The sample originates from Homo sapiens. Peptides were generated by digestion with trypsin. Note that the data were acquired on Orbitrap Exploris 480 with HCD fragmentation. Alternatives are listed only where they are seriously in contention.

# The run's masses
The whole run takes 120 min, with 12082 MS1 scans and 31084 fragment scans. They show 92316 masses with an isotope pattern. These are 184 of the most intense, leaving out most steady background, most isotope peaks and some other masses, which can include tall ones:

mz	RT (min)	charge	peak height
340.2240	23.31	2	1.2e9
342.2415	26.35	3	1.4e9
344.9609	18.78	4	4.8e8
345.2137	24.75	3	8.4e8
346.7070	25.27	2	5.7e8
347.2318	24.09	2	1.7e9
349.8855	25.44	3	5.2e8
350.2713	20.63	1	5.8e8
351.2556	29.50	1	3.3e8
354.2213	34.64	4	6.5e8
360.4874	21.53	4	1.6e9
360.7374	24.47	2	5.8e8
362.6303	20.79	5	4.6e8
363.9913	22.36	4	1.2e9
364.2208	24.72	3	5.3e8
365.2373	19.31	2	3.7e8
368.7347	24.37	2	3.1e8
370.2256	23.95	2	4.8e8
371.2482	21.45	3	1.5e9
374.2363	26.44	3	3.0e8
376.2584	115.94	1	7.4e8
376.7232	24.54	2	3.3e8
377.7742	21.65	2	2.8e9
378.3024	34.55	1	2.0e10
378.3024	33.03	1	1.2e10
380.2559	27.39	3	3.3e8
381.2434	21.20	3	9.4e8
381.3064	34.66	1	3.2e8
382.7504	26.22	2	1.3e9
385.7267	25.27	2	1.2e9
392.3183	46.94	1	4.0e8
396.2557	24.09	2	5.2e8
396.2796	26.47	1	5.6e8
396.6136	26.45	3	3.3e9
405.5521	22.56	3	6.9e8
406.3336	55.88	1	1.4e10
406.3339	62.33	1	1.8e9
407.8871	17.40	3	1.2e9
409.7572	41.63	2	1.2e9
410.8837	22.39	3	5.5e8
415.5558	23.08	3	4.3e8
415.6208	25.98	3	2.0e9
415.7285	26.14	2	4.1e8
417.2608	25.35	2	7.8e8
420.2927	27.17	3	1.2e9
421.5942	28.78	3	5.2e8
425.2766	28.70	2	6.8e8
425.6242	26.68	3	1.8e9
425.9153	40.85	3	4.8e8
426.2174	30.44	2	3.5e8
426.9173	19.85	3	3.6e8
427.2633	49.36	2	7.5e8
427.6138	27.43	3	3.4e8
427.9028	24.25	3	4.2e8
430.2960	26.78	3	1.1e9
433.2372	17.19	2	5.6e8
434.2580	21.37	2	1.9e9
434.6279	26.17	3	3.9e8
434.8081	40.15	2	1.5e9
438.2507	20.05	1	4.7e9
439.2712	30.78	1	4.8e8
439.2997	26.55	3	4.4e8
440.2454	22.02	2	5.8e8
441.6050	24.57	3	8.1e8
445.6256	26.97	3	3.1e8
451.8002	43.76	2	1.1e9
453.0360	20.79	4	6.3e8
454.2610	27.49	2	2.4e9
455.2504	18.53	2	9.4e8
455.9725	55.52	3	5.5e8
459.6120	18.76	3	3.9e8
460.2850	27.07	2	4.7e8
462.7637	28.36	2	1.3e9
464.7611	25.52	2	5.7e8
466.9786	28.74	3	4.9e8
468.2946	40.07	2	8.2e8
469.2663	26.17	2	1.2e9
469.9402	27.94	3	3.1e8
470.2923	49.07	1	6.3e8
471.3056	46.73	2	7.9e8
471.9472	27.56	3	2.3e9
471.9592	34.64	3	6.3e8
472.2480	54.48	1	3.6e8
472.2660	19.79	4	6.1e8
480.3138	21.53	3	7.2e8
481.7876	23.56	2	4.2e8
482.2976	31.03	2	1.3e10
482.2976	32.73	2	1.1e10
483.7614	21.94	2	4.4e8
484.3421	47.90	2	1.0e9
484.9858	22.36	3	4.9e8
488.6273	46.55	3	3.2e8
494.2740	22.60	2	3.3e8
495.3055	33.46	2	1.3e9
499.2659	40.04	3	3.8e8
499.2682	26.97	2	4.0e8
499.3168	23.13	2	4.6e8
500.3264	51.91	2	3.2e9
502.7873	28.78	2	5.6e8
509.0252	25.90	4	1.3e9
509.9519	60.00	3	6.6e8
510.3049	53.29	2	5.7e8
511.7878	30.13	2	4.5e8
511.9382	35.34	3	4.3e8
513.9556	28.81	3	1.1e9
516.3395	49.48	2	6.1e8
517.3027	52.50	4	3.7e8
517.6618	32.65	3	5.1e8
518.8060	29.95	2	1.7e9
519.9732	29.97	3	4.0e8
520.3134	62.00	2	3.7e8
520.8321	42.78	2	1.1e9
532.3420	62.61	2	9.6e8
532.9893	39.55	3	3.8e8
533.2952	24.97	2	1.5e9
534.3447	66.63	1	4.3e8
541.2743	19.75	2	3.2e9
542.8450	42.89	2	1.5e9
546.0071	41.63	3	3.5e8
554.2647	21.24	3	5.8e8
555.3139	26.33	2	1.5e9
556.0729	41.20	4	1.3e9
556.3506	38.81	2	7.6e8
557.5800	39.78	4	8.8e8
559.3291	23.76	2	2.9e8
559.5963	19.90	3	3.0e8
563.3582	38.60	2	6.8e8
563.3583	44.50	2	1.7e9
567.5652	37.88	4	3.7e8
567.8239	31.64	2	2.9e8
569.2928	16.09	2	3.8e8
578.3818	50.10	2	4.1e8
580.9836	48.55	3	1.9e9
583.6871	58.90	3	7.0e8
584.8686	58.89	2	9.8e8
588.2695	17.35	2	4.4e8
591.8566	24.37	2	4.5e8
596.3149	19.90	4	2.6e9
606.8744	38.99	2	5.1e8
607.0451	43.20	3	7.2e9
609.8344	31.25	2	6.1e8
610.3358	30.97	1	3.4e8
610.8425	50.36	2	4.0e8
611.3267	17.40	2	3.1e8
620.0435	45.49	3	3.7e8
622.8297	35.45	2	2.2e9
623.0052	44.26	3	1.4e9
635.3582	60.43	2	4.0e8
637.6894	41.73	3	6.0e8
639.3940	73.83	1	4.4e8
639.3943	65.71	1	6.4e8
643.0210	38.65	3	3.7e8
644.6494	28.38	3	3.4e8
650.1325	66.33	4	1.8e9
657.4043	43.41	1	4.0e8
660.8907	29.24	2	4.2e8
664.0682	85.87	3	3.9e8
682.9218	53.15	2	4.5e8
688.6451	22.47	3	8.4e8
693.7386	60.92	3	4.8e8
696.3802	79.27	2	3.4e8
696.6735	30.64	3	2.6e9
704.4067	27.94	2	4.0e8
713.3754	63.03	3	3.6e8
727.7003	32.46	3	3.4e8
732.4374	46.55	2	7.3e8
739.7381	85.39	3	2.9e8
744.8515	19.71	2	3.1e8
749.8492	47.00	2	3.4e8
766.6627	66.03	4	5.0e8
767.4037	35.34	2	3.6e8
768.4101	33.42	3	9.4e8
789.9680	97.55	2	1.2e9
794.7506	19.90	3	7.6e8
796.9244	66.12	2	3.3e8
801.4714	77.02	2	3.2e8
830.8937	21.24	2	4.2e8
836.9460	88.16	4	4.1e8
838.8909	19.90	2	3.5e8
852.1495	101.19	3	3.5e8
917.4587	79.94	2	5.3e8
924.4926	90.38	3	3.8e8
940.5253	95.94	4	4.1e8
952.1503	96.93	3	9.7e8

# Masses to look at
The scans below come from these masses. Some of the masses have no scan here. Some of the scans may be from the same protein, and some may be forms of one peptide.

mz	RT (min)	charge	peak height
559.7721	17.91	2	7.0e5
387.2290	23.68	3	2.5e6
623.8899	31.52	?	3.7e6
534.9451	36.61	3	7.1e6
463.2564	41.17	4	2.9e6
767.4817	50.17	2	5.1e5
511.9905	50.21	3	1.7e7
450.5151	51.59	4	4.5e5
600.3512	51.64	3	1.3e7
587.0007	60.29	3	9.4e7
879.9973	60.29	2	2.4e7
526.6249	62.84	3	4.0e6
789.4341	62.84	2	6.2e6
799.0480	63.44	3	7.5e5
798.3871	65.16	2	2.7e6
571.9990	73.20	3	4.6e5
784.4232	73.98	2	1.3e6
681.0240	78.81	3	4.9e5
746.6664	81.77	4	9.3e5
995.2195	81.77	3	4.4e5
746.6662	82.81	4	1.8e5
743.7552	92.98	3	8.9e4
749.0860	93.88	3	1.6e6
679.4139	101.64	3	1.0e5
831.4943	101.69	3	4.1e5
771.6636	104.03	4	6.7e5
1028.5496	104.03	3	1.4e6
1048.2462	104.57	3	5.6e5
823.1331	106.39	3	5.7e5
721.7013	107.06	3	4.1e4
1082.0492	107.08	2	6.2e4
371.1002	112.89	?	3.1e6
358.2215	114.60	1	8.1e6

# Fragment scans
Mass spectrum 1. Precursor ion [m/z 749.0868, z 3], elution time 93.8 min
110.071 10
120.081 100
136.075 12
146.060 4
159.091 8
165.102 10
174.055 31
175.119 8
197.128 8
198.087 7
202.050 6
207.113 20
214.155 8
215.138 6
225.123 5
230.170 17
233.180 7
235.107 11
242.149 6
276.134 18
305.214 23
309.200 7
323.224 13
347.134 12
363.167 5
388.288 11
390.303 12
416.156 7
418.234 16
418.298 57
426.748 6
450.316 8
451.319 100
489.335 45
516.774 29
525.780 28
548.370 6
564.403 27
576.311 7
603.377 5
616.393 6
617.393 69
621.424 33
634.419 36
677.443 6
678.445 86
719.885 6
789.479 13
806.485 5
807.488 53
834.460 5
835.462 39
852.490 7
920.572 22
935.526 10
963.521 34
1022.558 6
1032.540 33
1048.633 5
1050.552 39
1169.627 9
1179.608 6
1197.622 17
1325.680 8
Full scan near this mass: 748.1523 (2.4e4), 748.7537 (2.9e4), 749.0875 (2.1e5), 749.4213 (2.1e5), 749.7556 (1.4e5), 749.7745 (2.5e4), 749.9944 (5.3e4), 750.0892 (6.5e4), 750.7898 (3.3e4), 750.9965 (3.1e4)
Peaks accounted for: {"y1": 451.319, "imm. F": 120.081, "y4": 678.445, "b3": 617.393, "b1": 418.298, "y5": 807.488, "b2": 489.335, "b4": 835.462, "b6": 1050.552, "b5": 963.521, "b6-H2O": 1032.540, "y3": 621.424, "y2": 564.403, "intact tag": 305.214, "y6": 920.572, "int SF-CO": 207.113, "int FQ": 276.134, "b7": 1197.622, "y5-H2O": 789.479, "a1": 390.303, "int QW[Dioxidation]": 347.134, "int SF": 235.107, "a5": 935.526, "a7": 1169.627, "int QL-CO": 214.155, "b8": 1325.680, "imm. W": 159.091, "b7-H2O": 1179.608, "int QL": 242.149, "a6": 1022.558, "int QSF": 363.167, "y7": 1048.633}
Proposed peptide: [TMTpro]-IAQW[Dioxidation]QSFQLEGGLK[TMTpro]
Confidence: 0.90

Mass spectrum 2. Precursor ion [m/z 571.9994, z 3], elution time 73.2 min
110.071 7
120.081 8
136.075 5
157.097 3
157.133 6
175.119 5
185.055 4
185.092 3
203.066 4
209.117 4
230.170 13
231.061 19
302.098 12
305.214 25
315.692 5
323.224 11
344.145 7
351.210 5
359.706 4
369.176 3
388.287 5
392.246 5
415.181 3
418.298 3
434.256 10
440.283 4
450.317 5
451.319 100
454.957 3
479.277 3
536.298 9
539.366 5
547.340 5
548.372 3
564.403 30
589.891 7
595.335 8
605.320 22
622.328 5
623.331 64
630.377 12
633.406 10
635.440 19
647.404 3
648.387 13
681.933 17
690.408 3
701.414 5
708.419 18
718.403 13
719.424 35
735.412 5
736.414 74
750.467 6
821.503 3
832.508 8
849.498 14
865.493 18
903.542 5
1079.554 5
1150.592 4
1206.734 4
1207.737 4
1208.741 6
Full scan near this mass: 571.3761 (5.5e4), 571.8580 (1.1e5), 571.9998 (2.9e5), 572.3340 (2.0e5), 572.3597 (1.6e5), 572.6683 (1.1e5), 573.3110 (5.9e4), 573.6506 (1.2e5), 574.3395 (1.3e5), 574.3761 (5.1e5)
Peaks accounted for: {"y1": 451.319, "b5": 736.414, "b4": 623.331, "y2": 564.403, "intact tag": 305.214, "b4-H2O": 605.320, "y3": 635.440, "int N[Deamidated]N[Deamidated]": 231.061, "a5": 708.419, "y5": 865.493, "b6": 849.498, "b5-H2O": 718.403, "int N[Deamidated]N[Deamidated]A": 302.098, "b3": 536.298, "a4": 595.335, "int LN[Deamidated]N[Deamidated]": 344.145, "y4": 750.467, "b1": 392.246, "b8": 1079.554, "int N[Deamidated]N[Deamidated]-CO": 203.066, "b9": 1150.592, "int LN[Deamidated]N[Deamidated]A": 415.181, "b2": 479.277, "a6": 821.503}
Proposed peptide: [TMTpro]-SSGSLLN[Deamidated]N[Deamidated]AIK[TMTpro]
Confidence: 0.99

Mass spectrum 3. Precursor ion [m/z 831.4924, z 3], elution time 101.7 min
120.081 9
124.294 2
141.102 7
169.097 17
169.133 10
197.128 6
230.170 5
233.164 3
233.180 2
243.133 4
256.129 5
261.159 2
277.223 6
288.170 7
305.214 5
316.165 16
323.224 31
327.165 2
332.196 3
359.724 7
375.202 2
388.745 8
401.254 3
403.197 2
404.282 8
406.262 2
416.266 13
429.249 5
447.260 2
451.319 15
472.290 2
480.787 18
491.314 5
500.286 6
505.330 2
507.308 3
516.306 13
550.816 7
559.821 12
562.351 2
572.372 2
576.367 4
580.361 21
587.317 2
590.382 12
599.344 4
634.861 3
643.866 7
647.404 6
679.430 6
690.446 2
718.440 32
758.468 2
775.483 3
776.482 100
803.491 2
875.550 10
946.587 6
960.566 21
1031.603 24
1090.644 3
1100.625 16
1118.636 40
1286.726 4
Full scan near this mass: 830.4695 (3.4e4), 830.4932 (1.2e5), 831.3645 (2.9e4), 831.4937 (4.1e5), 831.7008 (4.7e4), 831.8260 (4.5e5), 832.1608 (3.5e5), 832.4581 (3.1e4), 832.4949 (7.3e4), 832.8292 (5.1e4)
Peaks accounted for: {"y4": 776.482, "b8": 1118.636, "b4": 718.440, "b7": 1031.603, "b6": 960.566, "y2": 580.361, "int PA": 169.097, "int PAF": 316.165, "b8-H2O": 1100.625, "y1": 451.319, "b3": 590.382, "int VP-CO": 169.133, "y5": 875.550, "imm. F": 120.081, "y4^2+": 388.745, "b1": 404.282, "int PA-CO": 141.102, "y3": 679.430, "int PAFLA": 500.286, "int VP": 197.128, "y6": 946.587, "int ASP": 256.129, "b2": 491.314, "intact tag": 305.214, "int PAFL": 429.249, "int LE": 243.133, "b10": 1286.726, "int FL-CO": 233.164, "a8": 1090.644, "int AFL": 332.196, "int FL": 261.159, "b3-H2O": 572.372, "int ASPA": 327.165, "y2-H2O": 562.351, "int SPAF": 403.197, "y4-H2O": 758.468, "a4": 690.446}
Proposed peptide: [TMTpro]-VSVQLEASPAFLAVPVEK[TMTpro]
Confidence: 0.99

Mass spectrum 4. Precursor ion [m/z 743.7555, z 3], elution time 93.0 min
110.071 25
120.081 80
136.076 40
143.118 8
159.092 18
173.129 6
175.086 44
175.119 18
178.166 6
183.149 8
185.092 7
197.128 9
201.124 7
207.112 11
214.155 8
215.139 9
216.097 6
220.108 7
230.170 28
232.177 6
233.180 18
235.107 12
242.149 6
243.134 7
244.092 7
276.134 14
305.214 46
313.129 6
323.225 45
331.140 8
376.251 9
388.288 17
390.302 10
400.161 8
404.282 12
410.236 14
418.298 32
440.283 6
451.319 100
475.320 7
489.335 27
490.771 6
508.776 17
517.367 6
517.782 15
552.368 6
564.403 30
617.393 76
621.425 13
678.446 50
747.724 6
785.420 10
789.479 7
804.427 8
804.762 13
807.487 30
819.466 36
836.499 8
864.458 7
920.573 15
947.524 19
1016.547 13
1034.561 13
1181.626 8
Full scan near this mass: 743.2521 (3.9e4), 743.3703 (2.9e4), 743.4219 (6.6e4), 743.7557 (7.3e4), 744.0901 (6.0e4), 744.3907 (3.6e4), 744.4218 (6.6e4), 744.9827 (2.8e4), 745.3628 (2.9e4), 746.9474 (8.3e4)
Relative to scan 1, this peptide measures about 15.99 Da lighter. Shared peaks include that scan's b2, b3, y1, y2, y3, y4, y5 and y6. Shifted by that mass: scan 1's b4 to 819.466, b5 to 947.524, b6 to 1034.561, b7 to 1181.626.
Peaks accounted for: {"y1": 451.319, "imm. F": 120.081, "b3": 617.393, "y4": 678.446, "intact tag": 305.214, "b4": 819.466, "b1": 418.298, "y5": 807.487, "y2": 564.403, "b2": 489.335, "b5": 947.524, "imm. W": 159.092, "y6": 920.573, "int FQ": 276.134, "y3": 621.425, "b6": 1034.561, "b6-H2O": 1016.547, "int SF": 235.107, "int SF-CO": 207.112, "a1": 390.302, "int LE-CO": 215.139, "int QW[Oxidation]": 331.140, "b7": 1181.626, "int QL-CO": 214.155, "int EGG": 244.092, "int LE": 243.134, "y5-H2O": 789.479, "int QL": 242.149, "int QS": 216.097}
Proposed peptide: [TMTpro]-IAQW[Oxidation]QSFQLEGGLK[TMTpro]
Confidence: 0.90

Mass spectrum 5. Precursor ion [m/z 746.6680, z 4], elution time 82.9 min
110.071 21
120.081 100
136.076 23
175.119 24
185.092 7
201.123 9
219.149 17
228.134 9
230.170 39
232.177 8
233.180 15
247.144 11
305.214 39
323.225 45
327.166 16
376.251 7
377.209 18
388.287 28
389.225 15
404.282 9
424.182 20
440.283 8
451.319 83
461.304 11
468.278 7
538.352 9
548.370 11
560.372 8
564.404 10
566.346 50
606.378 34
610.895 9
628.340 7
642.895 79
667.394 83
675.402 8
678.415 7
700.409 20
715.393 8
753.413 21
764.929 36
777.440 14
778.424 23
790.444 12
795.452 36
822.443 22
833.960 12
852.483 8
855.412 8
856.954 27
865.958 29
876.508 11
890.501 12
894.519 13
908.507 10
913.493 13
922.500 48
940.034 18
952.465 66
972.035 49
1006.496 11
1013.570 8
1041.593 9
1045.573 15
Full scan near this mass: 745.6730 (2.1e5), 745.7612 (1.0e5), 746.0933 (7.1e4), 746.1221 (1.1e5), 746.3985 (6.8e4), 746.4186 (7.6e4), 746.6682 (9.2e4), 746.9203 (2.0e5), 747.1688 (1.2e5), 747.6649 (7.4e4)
Peaks accounted for: {"imm. F": 120.081, "y3": 667.394, "y1": 451.319, "b6^2+": 642.895, "y2": 566.346, "b12^2+": 972.035, "b11^2+": 922.500, "intact tag": 305.214, "y4": 795.452, "b8^2+": 764.929, "b3": 606.378, "b10^2+": 865.958, "b10-H2O^2+": 856.954, "y4-NH3": 778.424, "b9^2+": 822.443, "b4": 753.413, "b7^2+": 700.409, "int VF-CO": 219.149, "y4-H2O^2+": 389.225, "b13^2+": 1045.573, "y4-H2O": 777.440, "y5": 894.519, "b11-H2O^2+": 913.493, "y5-H2O": 876.508, "int VF": 247.144, "int VQ": 228.134, "int TV": 201.123, "y6": 1041.593, "b5": 852.483}
Proposed peptide: [TMTpro]-TTVM[Oxidation]VK[TMTpro]N[Deamidated]EDSLVFVQTDK[TMTpro]
Confidence: 0.99

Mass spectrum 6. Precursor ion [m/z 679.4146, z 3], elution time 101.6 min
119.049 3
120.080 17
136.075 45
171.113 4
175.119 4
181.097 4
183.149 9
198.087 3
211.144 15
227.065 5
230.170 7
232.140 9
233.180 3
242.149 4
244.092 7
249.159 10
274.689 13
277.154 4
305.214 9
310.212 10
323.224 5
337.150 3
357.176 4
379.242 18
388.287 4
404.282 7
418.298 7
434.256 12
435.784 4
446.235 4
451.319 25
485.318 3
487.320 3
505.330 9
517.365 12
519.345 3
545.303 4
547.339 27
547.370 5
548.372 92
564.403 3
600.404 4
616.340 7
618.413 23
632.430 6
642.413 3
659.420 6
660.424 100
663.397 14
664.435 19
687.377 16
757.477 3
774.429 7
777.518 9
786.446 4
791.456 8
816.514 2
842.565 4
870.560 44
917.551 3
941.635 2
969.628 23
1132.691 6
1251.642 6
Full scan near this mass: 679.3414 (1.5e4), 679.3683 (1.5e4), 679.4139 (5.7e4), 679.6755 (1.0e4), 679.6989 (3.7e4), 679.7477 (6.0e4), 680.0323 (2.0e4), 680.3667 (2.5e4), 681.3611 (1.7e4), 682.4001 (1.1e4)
Peaks accounted for: {"b3": 660.424, "y2": 548.372, "imm. Y": 136.075, "b5": 870.560, "b2": 547.339, "y1": 451.319, "b6": 969.628, "int IP": 211.144, "y3": 663.397, "y2^2+": 274.689, "b1": 434.256, "int YI-CO": 249.159, "int PLV": 310.212, "int IP-CO": 183.149, "intact tag": 305.214, "y4": 791.456, "y4-NH3": 774.429, "int QD": 244.092, "a3": 632.430, "b7": 1132.691, "int IQ": 242.149, "int YI": 277.154, "int IQD": 357.176, "a5": 842.565, "b4": 757.477, "a2": 519.345, "b3-H2O": 642.413, "a6": 941.635}
Proposed peptide: [TMTpro]-ELIPLVYIQDPK[TMTpro]
Confidence: 0.99

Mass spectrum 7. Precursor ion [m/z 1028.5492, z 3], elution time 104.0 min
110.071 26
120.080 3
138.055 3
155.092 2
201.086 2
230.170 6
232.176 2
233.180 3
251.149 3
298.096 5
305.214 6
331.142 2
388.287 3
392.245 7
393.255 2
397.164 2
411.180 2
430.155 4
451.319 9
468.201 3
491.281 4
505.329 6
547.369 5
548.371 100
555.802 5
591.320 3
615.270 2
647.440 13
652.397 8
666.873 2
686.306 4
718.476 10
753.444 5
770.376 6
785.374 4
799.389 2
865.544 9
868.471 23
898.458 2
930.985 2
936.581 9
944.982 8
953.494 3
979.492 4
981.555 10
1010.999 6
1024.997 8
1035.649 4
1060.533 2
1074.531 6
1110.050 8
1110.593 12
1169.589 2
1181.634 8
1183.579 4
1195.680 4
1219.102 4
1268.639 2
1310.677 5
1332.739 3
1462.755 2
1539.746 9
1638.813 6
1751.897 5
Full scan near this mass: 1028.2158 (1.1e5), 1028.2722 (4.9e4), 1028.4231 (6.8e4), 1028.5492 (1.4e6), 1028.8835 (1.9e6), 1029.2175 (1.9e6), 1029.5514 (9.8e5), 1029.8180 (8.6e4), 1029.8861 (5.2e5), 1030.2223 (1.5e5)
Peaks accounted for: {"y2": 548.371, "imm. H": 110.071, "b5": 868.471, "y3": 647.440, "b7": 1110.593, "b6": 981.555, "y4": 718.476, "y6": 936.581, "y5": 865.544, "y1": 451.319, "b11": 1539.746, "b15^2+": 1024.997, "b3": 652.397, "b17^2+": 1110.050, "b14^2+": 944.982, "b8": 1181.634, "b1": 392.245, "b2": 505.329, "b12": 1638.813, "b16^2+": 1074.531, "intact tag": 305.214, "b4": 753.444, "b9": 1310.677, "int HC[Carbamidomethyl]": 298.096, "b13": 1751.897, "b19^2+": 1219.102, "y8": 1195.680, "b18^2+": 1183.579, "y7": 1035.649, "int AEND": 430.155, "imm. F": 120.080, "int HC[Carbamidomethyl]VA": 468.201, "int LH": 251.149, "y9": 1332.739, "y9^2+": 666.873, "int HC[Carbamidomethyl]V": 397.164, "int LHC[Carbamidomethyl]": 411.180, "int EA": 201.086, "b20^2+": 1268.639, "int C[Carbamidomethyl]VA": 331.142}
Proposed peptide: [TMTpro]-SLFTDLEAENDVLHC[Carbamidomethyl]VAFAVPK[TMTpro]
Confidence: 0.99

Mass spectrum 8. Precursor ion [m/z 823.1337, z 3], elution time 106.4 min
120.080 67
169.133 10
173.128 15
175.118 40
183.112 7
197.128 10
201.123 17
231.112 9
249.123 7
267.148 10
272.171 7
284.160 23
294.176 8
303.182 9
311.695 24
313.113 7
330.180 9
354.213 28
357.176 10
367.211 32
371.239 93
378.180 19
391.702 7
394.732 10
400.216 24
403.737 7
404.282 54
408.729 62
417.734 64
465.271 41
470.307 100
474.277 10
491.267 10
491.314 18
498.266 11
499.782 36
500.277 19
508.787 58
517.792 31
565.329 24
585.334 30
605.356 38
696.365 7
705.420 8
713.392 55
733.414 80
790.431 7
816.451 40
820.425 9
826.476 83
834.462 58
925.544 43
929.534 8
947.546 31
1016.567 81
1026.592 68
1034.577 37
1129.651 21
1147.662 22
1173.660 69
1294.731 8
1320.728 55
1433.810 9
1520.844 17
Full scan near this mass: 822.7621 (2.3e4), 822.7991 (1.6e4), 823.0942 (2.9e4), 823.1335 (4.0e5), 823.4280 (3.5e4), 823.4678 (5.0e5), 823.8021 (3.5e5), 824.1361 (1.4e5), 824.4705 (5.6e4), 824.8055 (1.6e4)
Peaks accounted for: {"y4": 470.307, "y3": 371.239, "y7": 826.476, "b7-H2O": 1016.567, "b4": 733.414, "y10": 1173.660, "y9": 1026.592, "imm. F": 120.080, "b5": 834.462, "y6": 713.392, "y11": 1320.728, "b1": 404.282, "y8": 925.544, "b5-H2O": 816.451, "y1": 175.118, "b3": 605.356, "b7": 1034.577, "b6": 947.546, "y5": 585.334, "y3-NH3": 354.213, "b8": 1147.662, "b8-H2O": 1129.651, "b2": 491.314, "y13": 1520.844, "int LS": 201.123, "int LS-CO": 173.128, "int LQD": 357.176, "int VP": 197.128, "int VP-CO": 169.133, "int FT-H2O": 231.112, "y12": 1433.810, "b9": 1294.731, "a4": 705.420, "b6-H2O": 929.534, "int LS-H2O": 183.112, "int FT": 249.123, "y6-NH3": 696.365}
Proposed peptide: [TMTpro]-VSNQTLSLFFTVLQDVPVR
Confidence: 0.99

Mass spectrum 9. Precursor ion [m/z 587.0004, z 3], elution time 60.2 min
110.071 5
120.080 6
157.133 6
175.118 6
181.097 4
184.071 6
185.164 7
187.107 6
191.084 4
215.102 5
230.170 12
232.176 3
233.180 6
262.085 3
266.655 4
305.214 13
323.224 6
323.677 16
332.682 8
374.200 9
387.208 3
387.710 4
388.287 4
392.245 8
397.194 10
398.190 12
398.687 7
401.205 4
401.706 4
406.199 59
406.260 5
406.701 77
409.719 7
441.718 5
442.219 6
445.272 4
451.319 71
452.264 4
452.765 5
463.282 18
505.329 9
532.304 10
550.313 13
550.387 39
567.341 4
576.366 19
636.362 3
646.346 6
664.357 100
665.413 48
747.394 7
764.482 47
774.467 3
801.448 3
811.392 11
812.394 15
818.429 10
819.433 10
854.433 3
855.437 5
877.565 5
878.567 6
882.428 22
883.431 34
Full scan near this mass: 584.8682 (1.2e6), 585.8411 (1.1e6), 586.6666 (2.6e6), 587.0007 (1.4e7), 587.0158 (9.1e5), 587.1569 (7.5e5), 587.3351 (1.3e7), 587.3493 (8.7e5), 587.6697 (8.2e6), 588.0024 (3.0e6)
Peaks accounted for: {"b4": 664.357, "y1": 451.319, "y3": 665.413, "y4": 764.482, "y2": 550.387, "b6": 882.428, "b2": 463.282, "b3": 550.313, "intact tag": 305.214, "b5": 811.392, "b3-H2O": 532.304, "b6-CH4SO M+1": 819.433, "b6-CH4SO": 818.429, "b1": 392.245, "b5-CH4SO": 747.394, "int VD-CO": 187.107, "b4-H2O": 646.346, "y5": 877.565, "int VD": 215.102, "b2-H2O": 445.272, "a6": 854.433, "a4": 636.362, "int NM[Oxidation]": 262.085}
Proposed peptide: [TMTpro]-SASNM[Oxidation]AIVDVK[TMTpro]
Confidence: 0.99

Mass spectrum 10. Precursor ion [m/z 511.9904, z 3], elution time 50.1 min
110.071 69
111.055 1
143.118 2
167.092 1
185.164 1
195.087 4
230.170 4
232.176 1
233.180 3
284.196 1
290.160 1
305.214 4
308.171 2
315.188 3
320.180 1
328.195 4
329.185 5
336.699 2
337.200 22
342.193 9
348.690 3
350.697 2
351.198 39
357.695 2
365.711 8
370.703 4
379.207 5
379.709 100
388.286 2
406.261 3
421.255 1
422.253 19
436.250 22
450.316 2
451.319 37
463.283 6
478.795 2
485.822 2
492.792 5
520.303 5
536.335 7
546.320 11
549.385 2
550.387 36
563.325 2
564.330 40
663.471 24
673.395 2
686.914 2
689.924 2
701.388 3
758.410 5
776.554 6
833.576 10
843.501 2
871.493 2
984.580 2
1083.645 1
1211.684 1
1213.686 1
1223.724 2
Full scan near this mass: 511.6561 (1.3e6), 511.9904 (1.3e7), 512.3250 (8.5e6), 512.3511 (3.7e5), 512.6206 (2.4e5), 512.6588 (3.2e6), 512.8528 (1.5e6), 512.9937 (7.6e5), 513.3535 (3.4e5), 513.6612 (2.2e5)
Peaks accounted for: {"b5^2+": 379.709, "imm. H": 110.071, "b3": 564.330, "b4^2+": 351.198, "y1": 451.319, "y2": 550.387, "y3": 663.471, "b6^2+": 436.250, "b3-H2O": 546.320, "y5": 833.576, "b4-H2O^2+": 342.193, "a3": 536.335, "y4": 776.554, "b2": 463.283, "b7^2+": 492.792, "b5": 758.410, "b5-H2O^2+": 370.703, "int HG": 195.087, "intact tag": 305.214, "b4": 701.388, "b1": 406.261, "b6": 871.493, "b7": 984.580, "a6": 843.501, "a4": 673.395, "int HGL": 308.171, "y6^2+": 485.822, "int HGLL": 421.255, "int HG-CO": 167.092, "int GLL": 284.196, "b8": 1083.645}
Proposed peptide: [TMTpro]-TGTHGLLVK[TMTpro]
Confidence: 0.99

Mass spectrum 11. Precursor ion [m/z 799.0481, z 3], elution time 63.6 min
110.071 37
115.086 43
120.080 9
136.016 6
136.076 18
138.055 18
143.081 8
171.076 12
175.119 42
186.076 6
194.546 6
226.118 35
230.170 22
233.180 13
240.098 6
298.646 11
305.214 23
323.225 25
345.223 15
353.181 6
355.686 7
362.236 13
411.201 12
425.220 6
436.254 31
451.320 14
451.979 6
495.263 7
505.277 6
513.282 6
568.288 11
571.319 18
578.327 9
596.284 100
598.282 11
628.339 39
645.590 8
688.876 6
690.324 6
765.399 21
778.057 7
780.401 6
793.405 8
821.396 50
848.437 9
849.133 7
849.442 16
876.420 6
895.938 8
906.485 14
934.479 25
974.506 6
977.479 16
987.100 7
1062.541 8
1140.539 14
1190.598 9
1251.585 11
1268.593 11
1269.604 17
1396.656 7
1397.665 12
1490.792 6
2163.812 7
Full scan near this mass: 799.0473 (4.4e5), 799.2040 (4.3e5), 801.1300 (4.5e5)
Peaks accounted for: {"b2": 596.284, "b4": 821.396, "y1": 175.119, "y6": 628.339, "imm. H": 110.071, "int PQ": 226.118, "b1": 436.254, "b5": 934.479, "intact tag": 305.214, "y7": 765.399, "y5": 571.319, "imm. Y": 136.076, "y11-CH4SO M+1": 1269.604, "y9-CH4SO": 977.479, "y8-CH4SO M+1": 849.442, "y3": 345.223, "y10-CH4SO": 1140.539, "a5": 906.485, "y12-CH4SO M+1": 1397.665, "y11-CH4SO": 1268.593, "a2": 568.288, "y8-CH4SO": 848.437, "b7": 1190.598, "b6": 1062.541, "a4": 793.405, "y12-CH4SO": 1396.656}
Proposed peptide: [TMTpro]-MC[Carbamidomethyl]PQLQQYEM[Oxidation]HGPEGLR via the M+1 peak
Confidence: 0.99

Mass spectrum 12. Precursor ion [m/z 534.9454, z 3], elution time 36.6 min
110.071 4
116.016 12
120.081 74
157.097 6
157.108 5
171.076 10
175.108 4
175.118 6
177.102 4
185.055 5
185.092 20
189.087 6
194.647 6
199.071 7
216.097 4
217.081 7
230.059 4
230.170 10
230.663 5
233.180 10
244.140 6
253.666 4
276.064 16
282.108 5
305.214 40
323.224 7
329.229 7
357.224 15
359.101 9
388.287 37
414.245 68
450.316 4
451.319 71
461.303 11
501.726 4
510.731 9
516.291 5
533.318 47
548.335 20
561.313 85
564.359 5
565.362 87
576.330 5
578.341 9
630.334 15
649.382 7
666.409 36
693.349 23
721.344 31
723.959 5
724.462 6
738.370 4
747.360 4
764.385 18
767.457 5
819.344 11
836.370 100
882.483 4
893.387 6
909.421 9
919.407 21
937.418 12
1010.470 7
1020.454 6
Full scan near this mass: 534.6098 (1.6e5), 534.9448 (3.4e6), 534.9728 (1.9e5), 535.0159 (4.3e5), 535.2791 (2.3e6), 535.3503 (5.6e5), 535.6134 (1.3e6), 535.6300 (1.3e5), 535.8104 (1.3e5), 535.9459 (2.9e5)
Peaks accounted for: {"b7": 836.370, "y2": 565.362, "b5": 561.313, "imm. F": 120.081, "y1": 451.319, "b4": 414.245, "a5": 533.318, "intact tag": 305.214, "y3": 666.409, "b6": 721.344, "a6": 693.349, "b8-H2O": 919.407, "y2-NH3": 548.335, "int C[Carbamidomethyl]D": 276.064, "b3": 357.224, "b8": 937.418, "b7-NH3": 819.344, "a8": 909.421, "b9-H2O^2+": 510.731, "int DT": 217.081, "a3": 329.229, "int DT-H2O": 199.071, "y3-NH3": 649.382, "b2": 244.140, "int DT-CO": 189.087, "b9-H2O": 1020.454, "y4": 767.457, "int TN": 216.097, "y5": 882.483}
Proposed peptide: RSLGFC[Carbamidomethyl]DTTNK[TMTpro]
Confidence: 0.99

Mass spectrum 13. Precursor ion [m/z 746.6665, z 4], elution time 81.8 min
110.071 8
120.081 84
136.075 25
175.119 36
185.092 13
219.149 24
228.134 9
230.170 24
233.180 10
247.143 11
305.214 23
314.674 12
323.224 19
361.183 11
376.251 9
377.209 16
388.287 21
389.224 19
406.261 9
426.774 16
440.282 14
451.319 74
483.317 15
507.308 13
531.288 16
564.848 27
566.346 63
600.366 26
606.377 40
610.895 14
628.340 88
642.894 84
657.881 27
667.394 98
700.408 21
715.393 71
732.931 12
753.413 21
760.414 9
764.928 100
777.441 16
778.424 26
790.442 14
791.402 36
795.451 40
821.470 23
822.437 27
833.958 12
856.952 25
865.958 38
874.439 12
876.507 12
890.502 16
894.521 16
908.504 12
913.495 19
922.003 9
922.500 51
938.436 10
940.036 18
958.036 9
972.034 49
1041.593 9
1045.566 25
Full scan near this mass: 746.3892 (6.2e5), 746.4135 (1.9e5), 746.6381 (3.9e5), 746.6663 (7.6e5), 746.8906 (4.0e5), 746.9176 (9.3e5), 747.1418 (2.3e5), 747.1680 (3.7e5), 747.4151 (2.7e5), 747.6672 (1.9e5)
The same precursor as scan 5. The peaks in common include that scan's b12^2+, b13^2+, y1, y2, y3, y4, y5 and y6.
Peaks accounted for: {"b8^2+": 764.928, "y3": 667.394, "b6^2+": 642.894, "imm. F": 120.081, "y1": 451.319, "y2": 566.346, "b11^2+": 922.500, "b12^2+": 972.034, "y4": 795.451, "b3": 606.377, "b10^2+": 865.958, "b9^2+": 822.437, "y4-NH3": 778.424, "b10-H2O^2+": 856.952, "b13^2+": 1045.566, "int VF-CO": 219.149, "intact tag": 305.214, "b4": 753.413, "b7^2+": 700.408, "b11-H2O^2+": 913.495, "y4-H2O^2+": 389.224, "y5": 894.521, "y4-H2O": 777.441, "b2": 507.308, "y5-H2O": 876.507, "int VF": 247.143, "b1": 406.261, "int VQ": 228.134, "y6": 1041.593}
Proposed peptide: [TMTpro]-TTVM[Oxidation]VK[TMTpro]N[Deamidated]EDSLVFVQTDK[TMTpro]
Confidence: 0.99

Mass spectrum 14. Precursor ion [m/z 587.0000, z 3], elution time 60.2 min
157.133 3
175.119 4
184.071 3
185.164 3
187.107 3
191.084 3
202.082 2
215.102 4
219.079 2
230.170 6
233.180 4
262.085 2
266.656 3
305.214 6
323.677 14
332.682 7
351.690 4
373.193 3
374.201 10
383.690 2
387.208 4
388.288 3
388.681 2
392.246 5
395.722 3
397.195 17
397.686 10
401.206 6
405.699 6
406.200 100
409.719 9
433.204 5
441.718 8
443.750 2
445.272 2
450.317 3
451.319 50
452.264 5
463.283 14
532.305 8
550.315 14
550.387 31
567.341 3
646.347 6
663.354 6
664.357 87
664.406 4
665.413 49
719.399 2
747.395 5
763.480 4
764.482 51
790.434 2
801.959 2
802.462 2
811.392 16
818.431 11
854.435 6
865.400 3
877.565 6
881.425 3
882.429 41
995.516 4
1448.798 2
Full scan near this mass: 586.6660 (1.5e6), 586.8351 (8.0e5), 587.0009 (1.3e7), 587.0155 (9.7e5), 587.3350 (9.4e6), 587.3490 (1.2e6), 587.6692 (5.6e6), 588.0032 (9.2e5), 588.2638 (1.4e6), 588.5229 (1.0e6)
The same precursor as scan 9 and at about the same time. Shared peaks include scan 9's b4, b5, b6, y1, y2, y3, y4 and y5.
Peaks accounted for: {"b4": 664.357, "y4": 764.482, "y1": 451.319, "y3": 665.413, "b6": 882.429, "y2": 550.387, "b5": 811.392, "b3": 550.315, "b2": 463.283, "b6-CH4SO": 818.431, "b3-H2O": 532.305, "intact tag": 305.214, "a6": 854.435, "y5": 877.565, "b4-H2O": 646.347, "b5-CH4SO": 747.395, "b1": 392.246, "b7": 995.516, "int VD": 215.102, "int VD-CO": 187.107, "int SN-H2O": 184.071, "b6-NH3": 865.400, "int M[Oxidation]A-CO": 191.084, "int M[Oxidation]A": 219.079, "int NM[Oxidation]": 262.085, "b2-H2O": 445.272, "int SN": 202.082}
Proposed peptide: [TMTpro]-SASNM[Oxidation]AIVDVK[TMTpro]
Confidence: 0.99

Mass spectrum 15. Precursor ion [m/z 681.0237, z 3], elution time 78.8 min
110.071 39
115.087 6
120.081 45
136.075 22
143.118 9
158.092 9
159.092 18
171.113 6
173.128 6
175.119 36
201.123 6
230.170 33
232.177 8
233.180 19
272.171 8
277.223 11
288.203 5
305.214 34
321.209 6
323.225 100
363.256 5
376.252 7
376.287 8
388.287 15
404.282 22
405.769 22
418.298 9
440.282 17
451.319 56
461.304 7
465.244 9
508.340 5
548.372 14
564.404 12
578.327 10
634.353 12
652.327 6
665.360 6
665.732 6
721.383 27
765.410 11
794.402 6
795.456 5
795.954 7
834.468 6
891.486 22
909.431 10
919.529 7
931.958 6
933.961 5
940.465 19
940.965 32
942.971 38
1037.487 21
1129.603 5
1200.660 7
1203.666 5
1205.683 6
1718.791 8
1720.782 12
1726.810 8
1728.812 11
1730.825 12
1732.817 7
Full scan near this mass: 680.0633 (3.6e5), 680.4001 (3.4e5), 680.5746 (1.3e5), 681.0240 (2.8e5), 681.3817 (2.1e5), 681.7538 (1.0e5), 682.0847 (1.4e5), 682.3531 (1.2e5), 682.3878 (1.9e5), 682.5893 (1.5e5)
Peaks accounted for: {"y1": 175.119, "intact tag": 305.214, "y7": 721.383, "y9": 891.486, "b7": 1037.487, "y6": 634.353, "b5": 909.431, "b2": 578.327, "b1": 465.244, "y1-NH3": 158.092, "b3": 665.360, "b4": 794.402, "y8": 834.468, "y2": 288.203}
Proposed peptide: [TMTpro]-C[Carbamidomethyl]LSEDAGLGISSTASLR
Confidence: 0.99

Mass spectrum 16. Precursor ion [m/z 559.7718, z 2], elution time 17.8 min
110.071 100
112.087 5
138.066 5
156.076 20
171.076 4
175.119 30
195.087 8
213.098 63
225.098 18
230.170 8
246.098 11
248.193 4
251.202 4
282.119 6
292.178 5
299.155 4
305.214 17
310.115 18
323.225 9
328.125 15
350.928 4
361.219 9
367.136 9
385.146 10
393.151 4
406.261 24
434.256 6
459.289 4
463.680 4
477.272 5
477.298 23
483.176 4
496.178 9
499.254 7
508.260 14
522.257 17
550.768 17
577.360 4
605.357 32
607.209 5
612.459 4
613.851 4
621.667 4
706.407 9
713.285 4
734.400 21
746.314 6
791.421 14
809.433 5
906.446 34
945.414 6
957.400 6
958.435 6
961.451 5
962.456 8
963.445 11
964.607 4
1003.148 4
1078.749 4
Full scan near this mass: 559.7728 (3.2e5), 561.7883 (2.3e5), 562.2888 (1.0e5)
Peaks accounted for: {"imm. H": 110.071, "y2": 213.098, "b6": 906.446, "b3": 605.357, "b1": 406.261, "b2": 477.298, "b4": 734.400, "y3-H2O": 310.115, "p-H2O^2+": 550.768, "b7^2+": 522.257, "intact tag": 305.214, "y3": 328.125, "b5": 791.421, "y4": 385.146, "y5-H2O": 496.178, "y4-H2O": 367.136, "a4": 706.407, "y2-H2O": 195.087, "b2-H2O": 459.289, "y7": 713.285, "a3": 577.360}
Proposed peptide: [TMTpro]-TAQEGDHG
Confidence: 0.99

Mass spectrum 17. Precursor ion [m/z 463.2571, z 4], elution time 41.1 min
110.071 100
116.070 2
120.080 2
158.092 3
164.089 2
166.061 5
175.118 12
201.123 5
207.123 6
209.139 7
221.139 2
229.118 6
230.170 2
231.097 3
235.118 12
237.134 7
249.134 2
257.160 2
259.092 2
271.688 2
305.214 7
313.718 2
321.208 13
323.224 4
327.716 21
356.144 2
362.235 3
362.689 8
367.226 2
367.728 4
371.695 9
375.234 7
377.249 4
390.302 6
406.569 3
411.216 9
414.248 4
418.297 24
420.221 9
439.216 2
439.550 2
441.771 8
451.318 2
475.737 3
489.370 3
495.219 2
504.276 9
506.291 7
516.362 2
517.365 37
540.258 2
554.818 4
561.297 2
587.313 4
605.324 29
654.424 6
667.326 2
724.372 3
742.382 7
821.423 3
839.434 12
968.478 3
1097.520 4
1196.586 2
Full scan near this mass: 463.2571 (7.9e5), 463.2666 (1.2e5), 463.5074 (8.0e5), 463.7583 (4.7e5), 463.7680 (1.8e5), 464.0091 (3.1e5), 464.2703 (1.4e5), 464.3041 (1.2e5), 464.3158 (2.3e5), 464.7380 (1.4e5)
Peaks accounted for: {"imm. H": 110.071, "b2": 517.365, "y5": 605.324, "b1": 418.297, "b3^2+": 327.716, "y1": 175.118, "y7": 839.434, "int PH": 235.118, "y7^2+": 420.221, "y4": 504.276, "y6^2+": 371.695, "y7-H2O^2+": 411.216, "b5^2+": 441.771, "y6-H2O^2+": 362.689, "y6": 742.382, "int VH-CO": 209.139, "y3": 375.234, "intact tag": 305.214, "b6^2+": 506.291, "int VH": 237.134, "b3": 654.424, "int PH-CO": 207.123, "a1": 390.302, "int VE": 229.118, "int TV": 201.123, "y9": 1097.520, "y5-H2O": 587.313, "b4^2+": 377.249, "b7^2+": 554.818, "int TE": 231.097, "a2": 489.370, "y8-H2O^2+": 475.737, "y6-H2O": 724.372, "y1-NH3": 158.092, "y7-H2O": 821.423, "y8": 968.478, "int HVEE": 495.219, "int EE": 259.092, "y11^2+": 667.326, "y9-H2O^2+": 540.258, "y10": 1196.586, "y2-NH3": 257.160, "int EEP": 356.144}
Proposed peptide: [TMTpro]-LVHVEEPHTETVR
Confidence: 0.99

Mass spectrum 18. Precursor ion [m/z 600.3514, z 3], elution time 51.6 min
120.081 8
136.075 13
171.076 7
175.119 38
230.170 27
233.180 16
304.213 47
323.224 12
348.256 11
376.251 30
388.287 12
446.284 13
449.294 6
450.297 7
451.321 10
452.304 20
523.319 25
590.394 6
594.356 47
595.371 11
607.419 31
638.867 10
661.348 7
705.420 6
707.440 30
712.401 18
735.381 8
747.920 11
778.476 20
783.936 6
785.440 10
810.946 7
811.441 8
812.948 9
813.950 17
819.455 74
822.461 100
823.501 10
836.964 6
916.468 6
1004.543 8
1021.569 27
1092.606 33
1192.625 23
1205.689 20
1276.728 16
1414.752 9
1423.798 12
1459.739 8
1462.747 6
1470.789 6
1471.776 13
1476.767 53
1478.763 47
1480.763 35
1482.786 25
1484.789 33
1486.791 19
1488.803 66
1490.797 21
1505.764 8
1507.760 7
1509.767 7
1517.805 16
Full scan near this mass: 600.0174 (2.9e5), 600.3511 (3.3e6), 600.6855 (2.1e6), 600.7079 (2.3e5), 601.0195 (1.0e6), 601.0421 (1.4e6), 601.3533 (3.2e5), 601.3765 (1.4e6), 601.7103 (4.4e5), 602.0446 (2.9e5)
Peaks accounted for: {"y2^2+": 304.213, "b3": 594.356, "y1": 175.119, "y7": 1092.606, "y2": 607.419, "b4": 707.440, "b1": 376.251, "y6": 1021.569, "b2": 523.319, "b9": 1192.625, "y8": 1205.689, "b5": 778.476, "y10^2+": 712.401, "y9": 1276.728, "y10": 1423.798, "a1": 348.256, "y9^2+": 638.867, "imm. F": 120.081, "y6-NH3": 1004.543, "y2-NH3": 590.394, "y3-NH3": 705.420}
Proposed peptide: [TMTpro]-AFALAGNQDK[TMTpro]R
Confidence: 0.99

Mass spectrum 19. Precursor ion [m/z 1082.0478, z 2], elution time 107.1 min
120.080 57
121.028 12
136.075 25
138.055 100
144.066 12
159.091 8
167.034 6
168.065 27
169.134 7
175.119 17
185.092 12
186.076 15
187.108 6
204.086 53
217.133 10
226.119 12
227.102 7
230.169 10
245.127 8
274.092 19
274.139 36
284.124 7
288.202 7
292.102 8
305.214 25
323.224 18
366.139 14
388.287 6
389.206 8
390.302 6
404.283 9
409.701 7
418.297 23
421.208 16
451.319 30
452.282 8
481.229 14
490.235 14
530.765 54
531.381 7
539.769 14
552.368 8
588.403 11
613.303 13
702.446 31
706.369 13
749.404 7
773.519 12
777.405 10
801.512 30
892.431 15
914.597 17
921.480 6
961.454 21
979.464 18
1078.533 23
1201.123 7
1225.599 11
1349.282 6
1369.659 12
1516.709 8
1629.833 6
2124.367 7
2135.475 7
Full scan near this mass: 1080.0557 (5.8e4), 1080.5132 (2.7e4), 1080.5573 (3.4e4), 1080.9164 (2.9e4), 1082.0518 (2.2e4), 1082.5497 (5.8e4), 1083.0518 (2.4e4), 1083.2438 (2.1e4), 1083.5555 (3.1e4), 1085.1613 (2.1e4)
Peaks accounted for: {"imm. F": 120.080, "y3": 274.139, "intact tag": 305.214, "b8": 1078.533, "b7-H2O": 961.454, "b7": 979.464, "y4": 421.208, "b6": 892.431, "b4": 706.369, "b11": 1369.659, "b9": 1225.599, "b5": 777.405, "b12": 1516.709}
Proposed peptide: [TMTpro]-QGSEADSVFSGFLIFPSA
Confidence: 0.99

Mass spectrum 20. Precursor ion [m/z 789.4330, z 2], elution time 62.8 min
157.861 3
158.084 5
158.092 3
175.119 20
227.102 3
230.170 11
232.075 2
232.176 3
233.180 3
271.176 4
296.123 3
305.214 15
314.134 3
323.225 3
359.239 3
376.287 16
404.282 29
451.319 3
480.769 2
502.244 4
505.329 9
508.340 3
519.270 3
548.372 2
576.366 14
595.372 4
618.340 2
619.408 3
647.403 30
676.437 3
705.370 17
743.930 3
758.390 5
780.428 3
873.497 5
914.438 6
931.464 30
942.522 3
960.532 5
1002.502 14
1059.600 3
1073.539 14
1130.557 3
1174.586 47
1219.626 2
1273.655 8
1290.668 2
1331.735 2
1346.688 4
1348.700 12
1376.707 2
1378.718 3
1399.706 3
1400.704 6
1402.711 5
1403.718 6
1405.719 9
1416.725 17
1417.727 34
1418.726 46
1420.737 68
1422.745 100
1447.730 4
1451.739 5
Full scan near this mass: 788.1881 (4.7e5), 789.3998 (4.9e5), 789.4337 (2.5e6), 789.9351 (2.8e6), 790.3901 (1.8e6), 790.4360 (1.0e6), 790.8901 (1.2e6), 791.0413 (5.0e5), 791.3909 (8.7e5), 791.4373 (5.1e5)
Peaks accounted for: {"y11": 1174.586, "y8": 931.464, "b4": 647.403, "b1": 404.282, "y1": 175.119, "y6": 705.370, "a1": 376.287, "intact tag": 305.214, "b3": 576.366, "y9": 1002.502, "y10": 1073.539, "b2": 505.329, "y8-NH3": 914.438, "b6": 873.497, "b7": 960.532, "y4-NH3": 502.244, "y2-NH3": 271.176, "int PQ[Deamidated]S-H2O": 296.123, "int PQ[Deamidated]S": 314.134, "p-H2O^2+": 780.428, "b7-H2O": 942.522, "b8": 1059.600, "y1-NH3": 158.092, "y4": 519.270, "int PQ[Deamidated]": 227.102, "a4": 619.408, "y3": 359.239, "a3": 548.372, "y5": 618.340, "b10": 1290.668, "int C[Carbamidomethyl]A": 232.075, "b9": 1219.626}
Proposed peptide: [TMTpro]-VTAAPQ[Deamidated]SVC[Carbamidomethyl]ALR
Confidence: 0.98

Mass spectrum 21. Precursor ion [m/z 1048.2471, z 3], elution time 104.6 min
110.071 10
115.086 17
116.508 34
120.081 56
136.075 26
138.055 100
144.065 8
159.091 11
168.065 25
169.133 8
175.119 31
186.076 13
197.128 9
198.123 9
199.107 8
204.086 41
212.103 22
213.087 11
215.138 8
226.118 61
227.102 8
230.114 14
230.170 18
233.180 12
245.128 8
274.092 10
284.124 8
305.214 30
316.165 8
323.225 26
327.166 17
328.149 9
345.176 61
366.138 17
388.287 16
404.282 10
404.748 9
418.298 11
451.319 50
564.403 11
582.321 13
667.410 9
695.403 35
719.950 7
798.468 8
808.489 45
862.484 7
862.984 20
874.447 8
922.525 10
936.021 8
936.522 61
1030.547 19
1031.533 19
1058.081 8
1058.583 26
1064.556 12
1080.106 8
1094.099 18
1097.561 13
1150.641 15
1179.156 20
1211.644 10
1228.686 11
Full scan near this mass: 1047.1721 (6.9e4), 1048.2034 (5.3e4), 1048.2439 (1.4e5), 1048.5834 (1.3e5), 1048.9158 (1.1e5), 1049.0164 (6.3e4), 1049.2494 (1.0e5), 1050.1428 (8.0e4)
Peaks accounted for: {"b10^2+": 936.522, "y3": 345.176, "imm. F": 120.081, "b4": 808.489, "b3": 695.403, "intact tag": 305.214, "b12^2+": 1058.583, "imm. Y": 136.075, "b15^2+": 1179.156, "b9^2+": 862.984, "b13^2+": 1094.099, "y3-H2O": 327.166, "b14^2+": 1150.641, "y2-H2O": 230.114, "b2": 582.321, "int PEK[TMTpro]EEF": 1064.556, "b16^2+": 1228.686, "a3": 667.410, "y3-NH3": 328.149, "int PFA": 316.165, "b8^2+": 798.468}
Proposed peptide: [TMTpro]-YNILPEK[TMTpro]EEFPFALGVQTLPQT
Confidence: 0.99

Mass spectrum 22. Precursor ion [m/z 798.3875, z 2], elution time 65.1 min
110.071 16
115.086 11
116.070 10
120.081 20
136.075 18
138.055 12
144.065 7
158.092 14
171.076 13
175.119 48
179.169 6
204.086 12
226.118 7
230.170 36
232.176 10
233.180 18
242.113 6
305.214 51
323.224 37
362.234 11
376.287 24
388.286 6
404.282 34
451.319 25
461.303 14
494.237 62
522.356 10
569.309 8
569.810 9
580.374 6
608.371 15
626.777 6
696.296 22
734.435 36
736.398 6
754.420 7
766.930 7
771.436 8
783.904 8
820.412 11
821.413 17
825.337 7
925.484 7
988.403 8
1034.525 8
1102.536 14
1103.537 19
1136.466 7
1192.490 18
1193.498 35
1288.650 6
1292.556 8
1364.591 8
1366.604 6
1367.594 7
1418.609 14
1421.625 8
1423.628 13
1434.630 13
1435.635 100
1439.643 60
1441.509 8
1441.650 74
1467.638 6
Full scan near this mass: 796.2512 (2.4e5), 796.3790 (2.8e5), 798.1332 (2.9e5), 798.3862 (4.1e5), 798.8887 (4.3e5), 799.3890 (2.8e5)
Peaks accounted for: {"y4": 494.237, "intact tag": 305.214, "y1": 175.119, "b1": 404.282, "a1": 376.287, "y6": 696.296, "imm. F": 120.081, "y10": 1192.490, "imm. Y": 136.075, "b3": 608.371, "b2": 461.303, "y1-NH3": 158.092, "b7": 1102.536, "y8": 988.403, "b4": 771.436, "y7": 825.337, "a3": 580.374}
Proposed peptide: [TMTpro]-VGFYESDVM[Dioxidation]GR
Confidence: 0.85

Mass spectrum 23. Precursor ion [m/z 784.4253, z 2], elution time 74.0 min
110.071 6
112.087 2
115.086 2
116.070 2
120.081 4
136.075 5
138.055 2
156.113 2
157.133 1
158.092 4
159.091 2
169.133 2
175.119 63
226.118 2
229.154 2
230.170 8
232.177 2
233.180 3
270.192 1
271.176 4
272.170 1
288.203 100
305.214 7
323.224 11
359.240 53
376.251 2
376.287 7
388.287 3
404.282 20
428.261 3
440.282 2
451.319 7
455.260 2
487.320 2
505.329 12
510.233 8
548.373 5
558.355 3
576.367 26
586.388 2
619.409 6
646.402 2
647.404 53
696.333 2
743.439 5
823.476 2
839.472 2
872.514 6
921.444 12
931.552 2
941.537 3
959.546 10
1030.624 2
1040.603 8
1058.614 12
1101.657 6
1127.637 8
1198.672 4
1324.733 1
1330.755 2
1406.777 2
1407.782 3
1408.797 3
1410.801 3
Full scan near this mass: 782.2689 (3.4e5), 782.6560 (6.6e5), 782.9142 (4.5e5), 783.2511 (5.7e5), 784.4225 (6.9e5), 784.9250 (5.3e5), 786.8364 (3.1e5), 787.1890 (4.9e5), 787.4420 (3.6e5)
Compared with scan 20, the neutral mass is about 10.02 Da lighter. Recurring here: that scan's b1, b2, b3, b4, y1 and y3. Shifted by that mass: scan 20's y8 to 921.444.
Peaks accounted for: {"y2": 288.203, "y1": 175.119, "y3": 359.240, "b4": 647.404, "b3": 576.367, "b1": 404.282, "b8": 1058.614, "b2": 505.329, "y8": 921.444, "b7": 959.546, "b8-H2O": 1040.603, "y4": 510.233, "intact tag": 305.214, "a1": 376.287, "b6": 872.514, "a4": 619.409, "a3": 548.373, "y2-NH3": 271.176, "y1-NH3": 158.092, "b7-H2O": 941.537, "b3-H2O": 558.355, "a8": 1030.624, "int PQ": 226.118, "a7": 931.552, "y6": 696.333, "imm. R-NH3": 112.087, "b2-H2O": 487.320, "y2-H2O": 270.192}
Proposed peptide: [TMTpro]-VTAAPQSVC[Trioxidation]ALR
Confidence: 0.90

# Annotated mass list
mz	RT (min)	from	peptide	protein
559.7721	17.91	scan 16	[TMTpro]-TAQEGDHG	A2M
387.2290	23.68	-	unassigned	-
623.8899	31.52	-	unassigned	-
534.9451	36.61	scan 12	RSLGFC[Carbamidomethyl]DTTNK[TMTpro]	C1QA
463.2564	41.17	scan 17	[TMTpro]-LVHVEEPHTETVR	A2M
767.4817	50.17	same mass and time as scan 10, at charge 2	[TMTpro]-TGTHGLLVK[TMTpro]	A2M
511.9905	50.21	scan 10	[TMTpro]-TGTHGLLVK[TMTpro]	A2M
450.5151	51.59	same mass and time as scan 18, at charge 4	[TMTpro]-AFALAGNQDK[TMTpro]R	A2M
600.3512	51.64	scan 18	[TMTpro]-AFALAGNQDK[TMTpro]R	A2M
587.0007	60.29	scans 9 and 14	[TMTpro]-SASNM[Oxidation]AIVDVK[TMTpro]	A2M
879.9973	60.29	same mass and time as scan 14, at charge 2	[TMTpro]-SASNM[Oxidation]AIVDVK[TMTpro]	A2M
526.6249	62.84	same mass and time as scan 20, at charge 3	[TMTpro]-VTAAPQ[Deamidated]SVC[Carbamidomethyl]ALR	A2M
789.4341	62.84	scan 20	[TMTpro]-VTAAPQ[Deamidated]SVC[Carbamidomethyl]ALR	A2M
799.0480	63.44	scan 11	[TMTpro]-MC[Carbamidomethyl]PQLQQYEM[Oxidation]HGPEGLR via the M+1 peak	A2M
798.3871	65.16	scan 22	[TMTpro]-VGFYESDVM[Dioxidation]GR	A2M
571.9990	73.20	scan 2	[TMTpro]-SSGSLLN[Deamidated]N[Deamidated]AIK[TMTpro]	A2M (or a close relative)
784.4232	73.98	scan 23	[TMTpro]-VTAAPQSVC[Trioxidation]ALR	A2M
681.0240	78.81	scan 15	[TMTpro]-C[Carbamidomethyl]LSEDAGLGISSTASLR	A2M (or a close relative)
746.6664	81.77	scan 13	[TMTpro]-TTVM[Oxidation]VK[TMTpro]N[Deamidated]EDSLVFVQTDK[TMTpro]	A2M
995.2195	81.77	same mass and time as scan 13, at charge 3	[TMTpro]-TTVM[Oxidation]VK[TMTpro]N[Deamidated]EDSLVFVQTDK[TMTpro]	A2M
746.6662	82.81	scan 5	[TMTpro]-TTVM[Oxidation]VK[TMTpro]N[Deamidated]EDSLVFVQTDK[TMTpro]	A2M
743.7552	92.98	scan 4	[TMTpro]-IAQW[Oxidation]QSFQLEGGLK[TMTpro]	A2M
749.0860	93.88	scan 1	[TMTpro]-IAQW[Dioxidation]QSFQLEGGLK[TMTpro]	A2M
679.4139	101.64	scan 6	[TMTpro]-ELIPLVYIQDPK[TMTpro]	A2M
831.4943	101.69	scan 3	[TMTpro]-VSVQLEASPAFLAVPVEK[TMTpro]	A2M
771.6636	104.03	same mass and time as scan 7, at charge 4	[TMTpro]-SLFTDLEAENDVLHC[Carbamidomethyl]VAFAVPK[TMTpro]	A2M
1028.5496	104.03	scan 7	[TMTpro]-SLFTDLEAENDVLHC[Carbamidomethyl]VAFAVPK[TMTpro]	A2M
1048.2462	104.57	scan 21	[TMTpro]-YNILPEK[TMTpro]EEFPFALGVQTLPQT	A2M
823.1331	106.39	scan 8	[TMTpro]-VSNQTLSLFFTVLQDVPVR	A2M
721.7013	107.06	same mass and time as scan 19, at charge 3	[TMTpro]-QGSEADSVFSGFLIFPSA	C1QA
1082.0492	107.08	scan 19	[TMTpro]-QGSEADSVFSGFLIFPSA	C1QA
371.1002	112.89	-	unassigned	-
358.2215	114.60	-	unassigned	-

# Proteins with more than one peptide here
- Scans 1, 2, 3, 4, 5, 6, 7, 8, 9, 10, 11, 13, 14, 15, 16, 17, 18, 20, 21, 22 and 23: 17 peptides of Alpha-2-macroglobulin (A2M, P01023). These scans cover residues 72-93, 118-135, 160-171, 175-188, 508-516, 587-598, 688-715, 720-732, 771-787, 824-841, 1082-1092, 1134-1141, 1153-1163, 1330-1351, 1374-1384 and 1422-1440 of its 1474 residues. 2 of the peptides could also come from a close relative.
- Scans 12 and 19: 2 peptides of Complement C1q subcomponent subunit A (C1QA, P02745). These scans cover residues 185-195 and 228-245 of its 245 residues.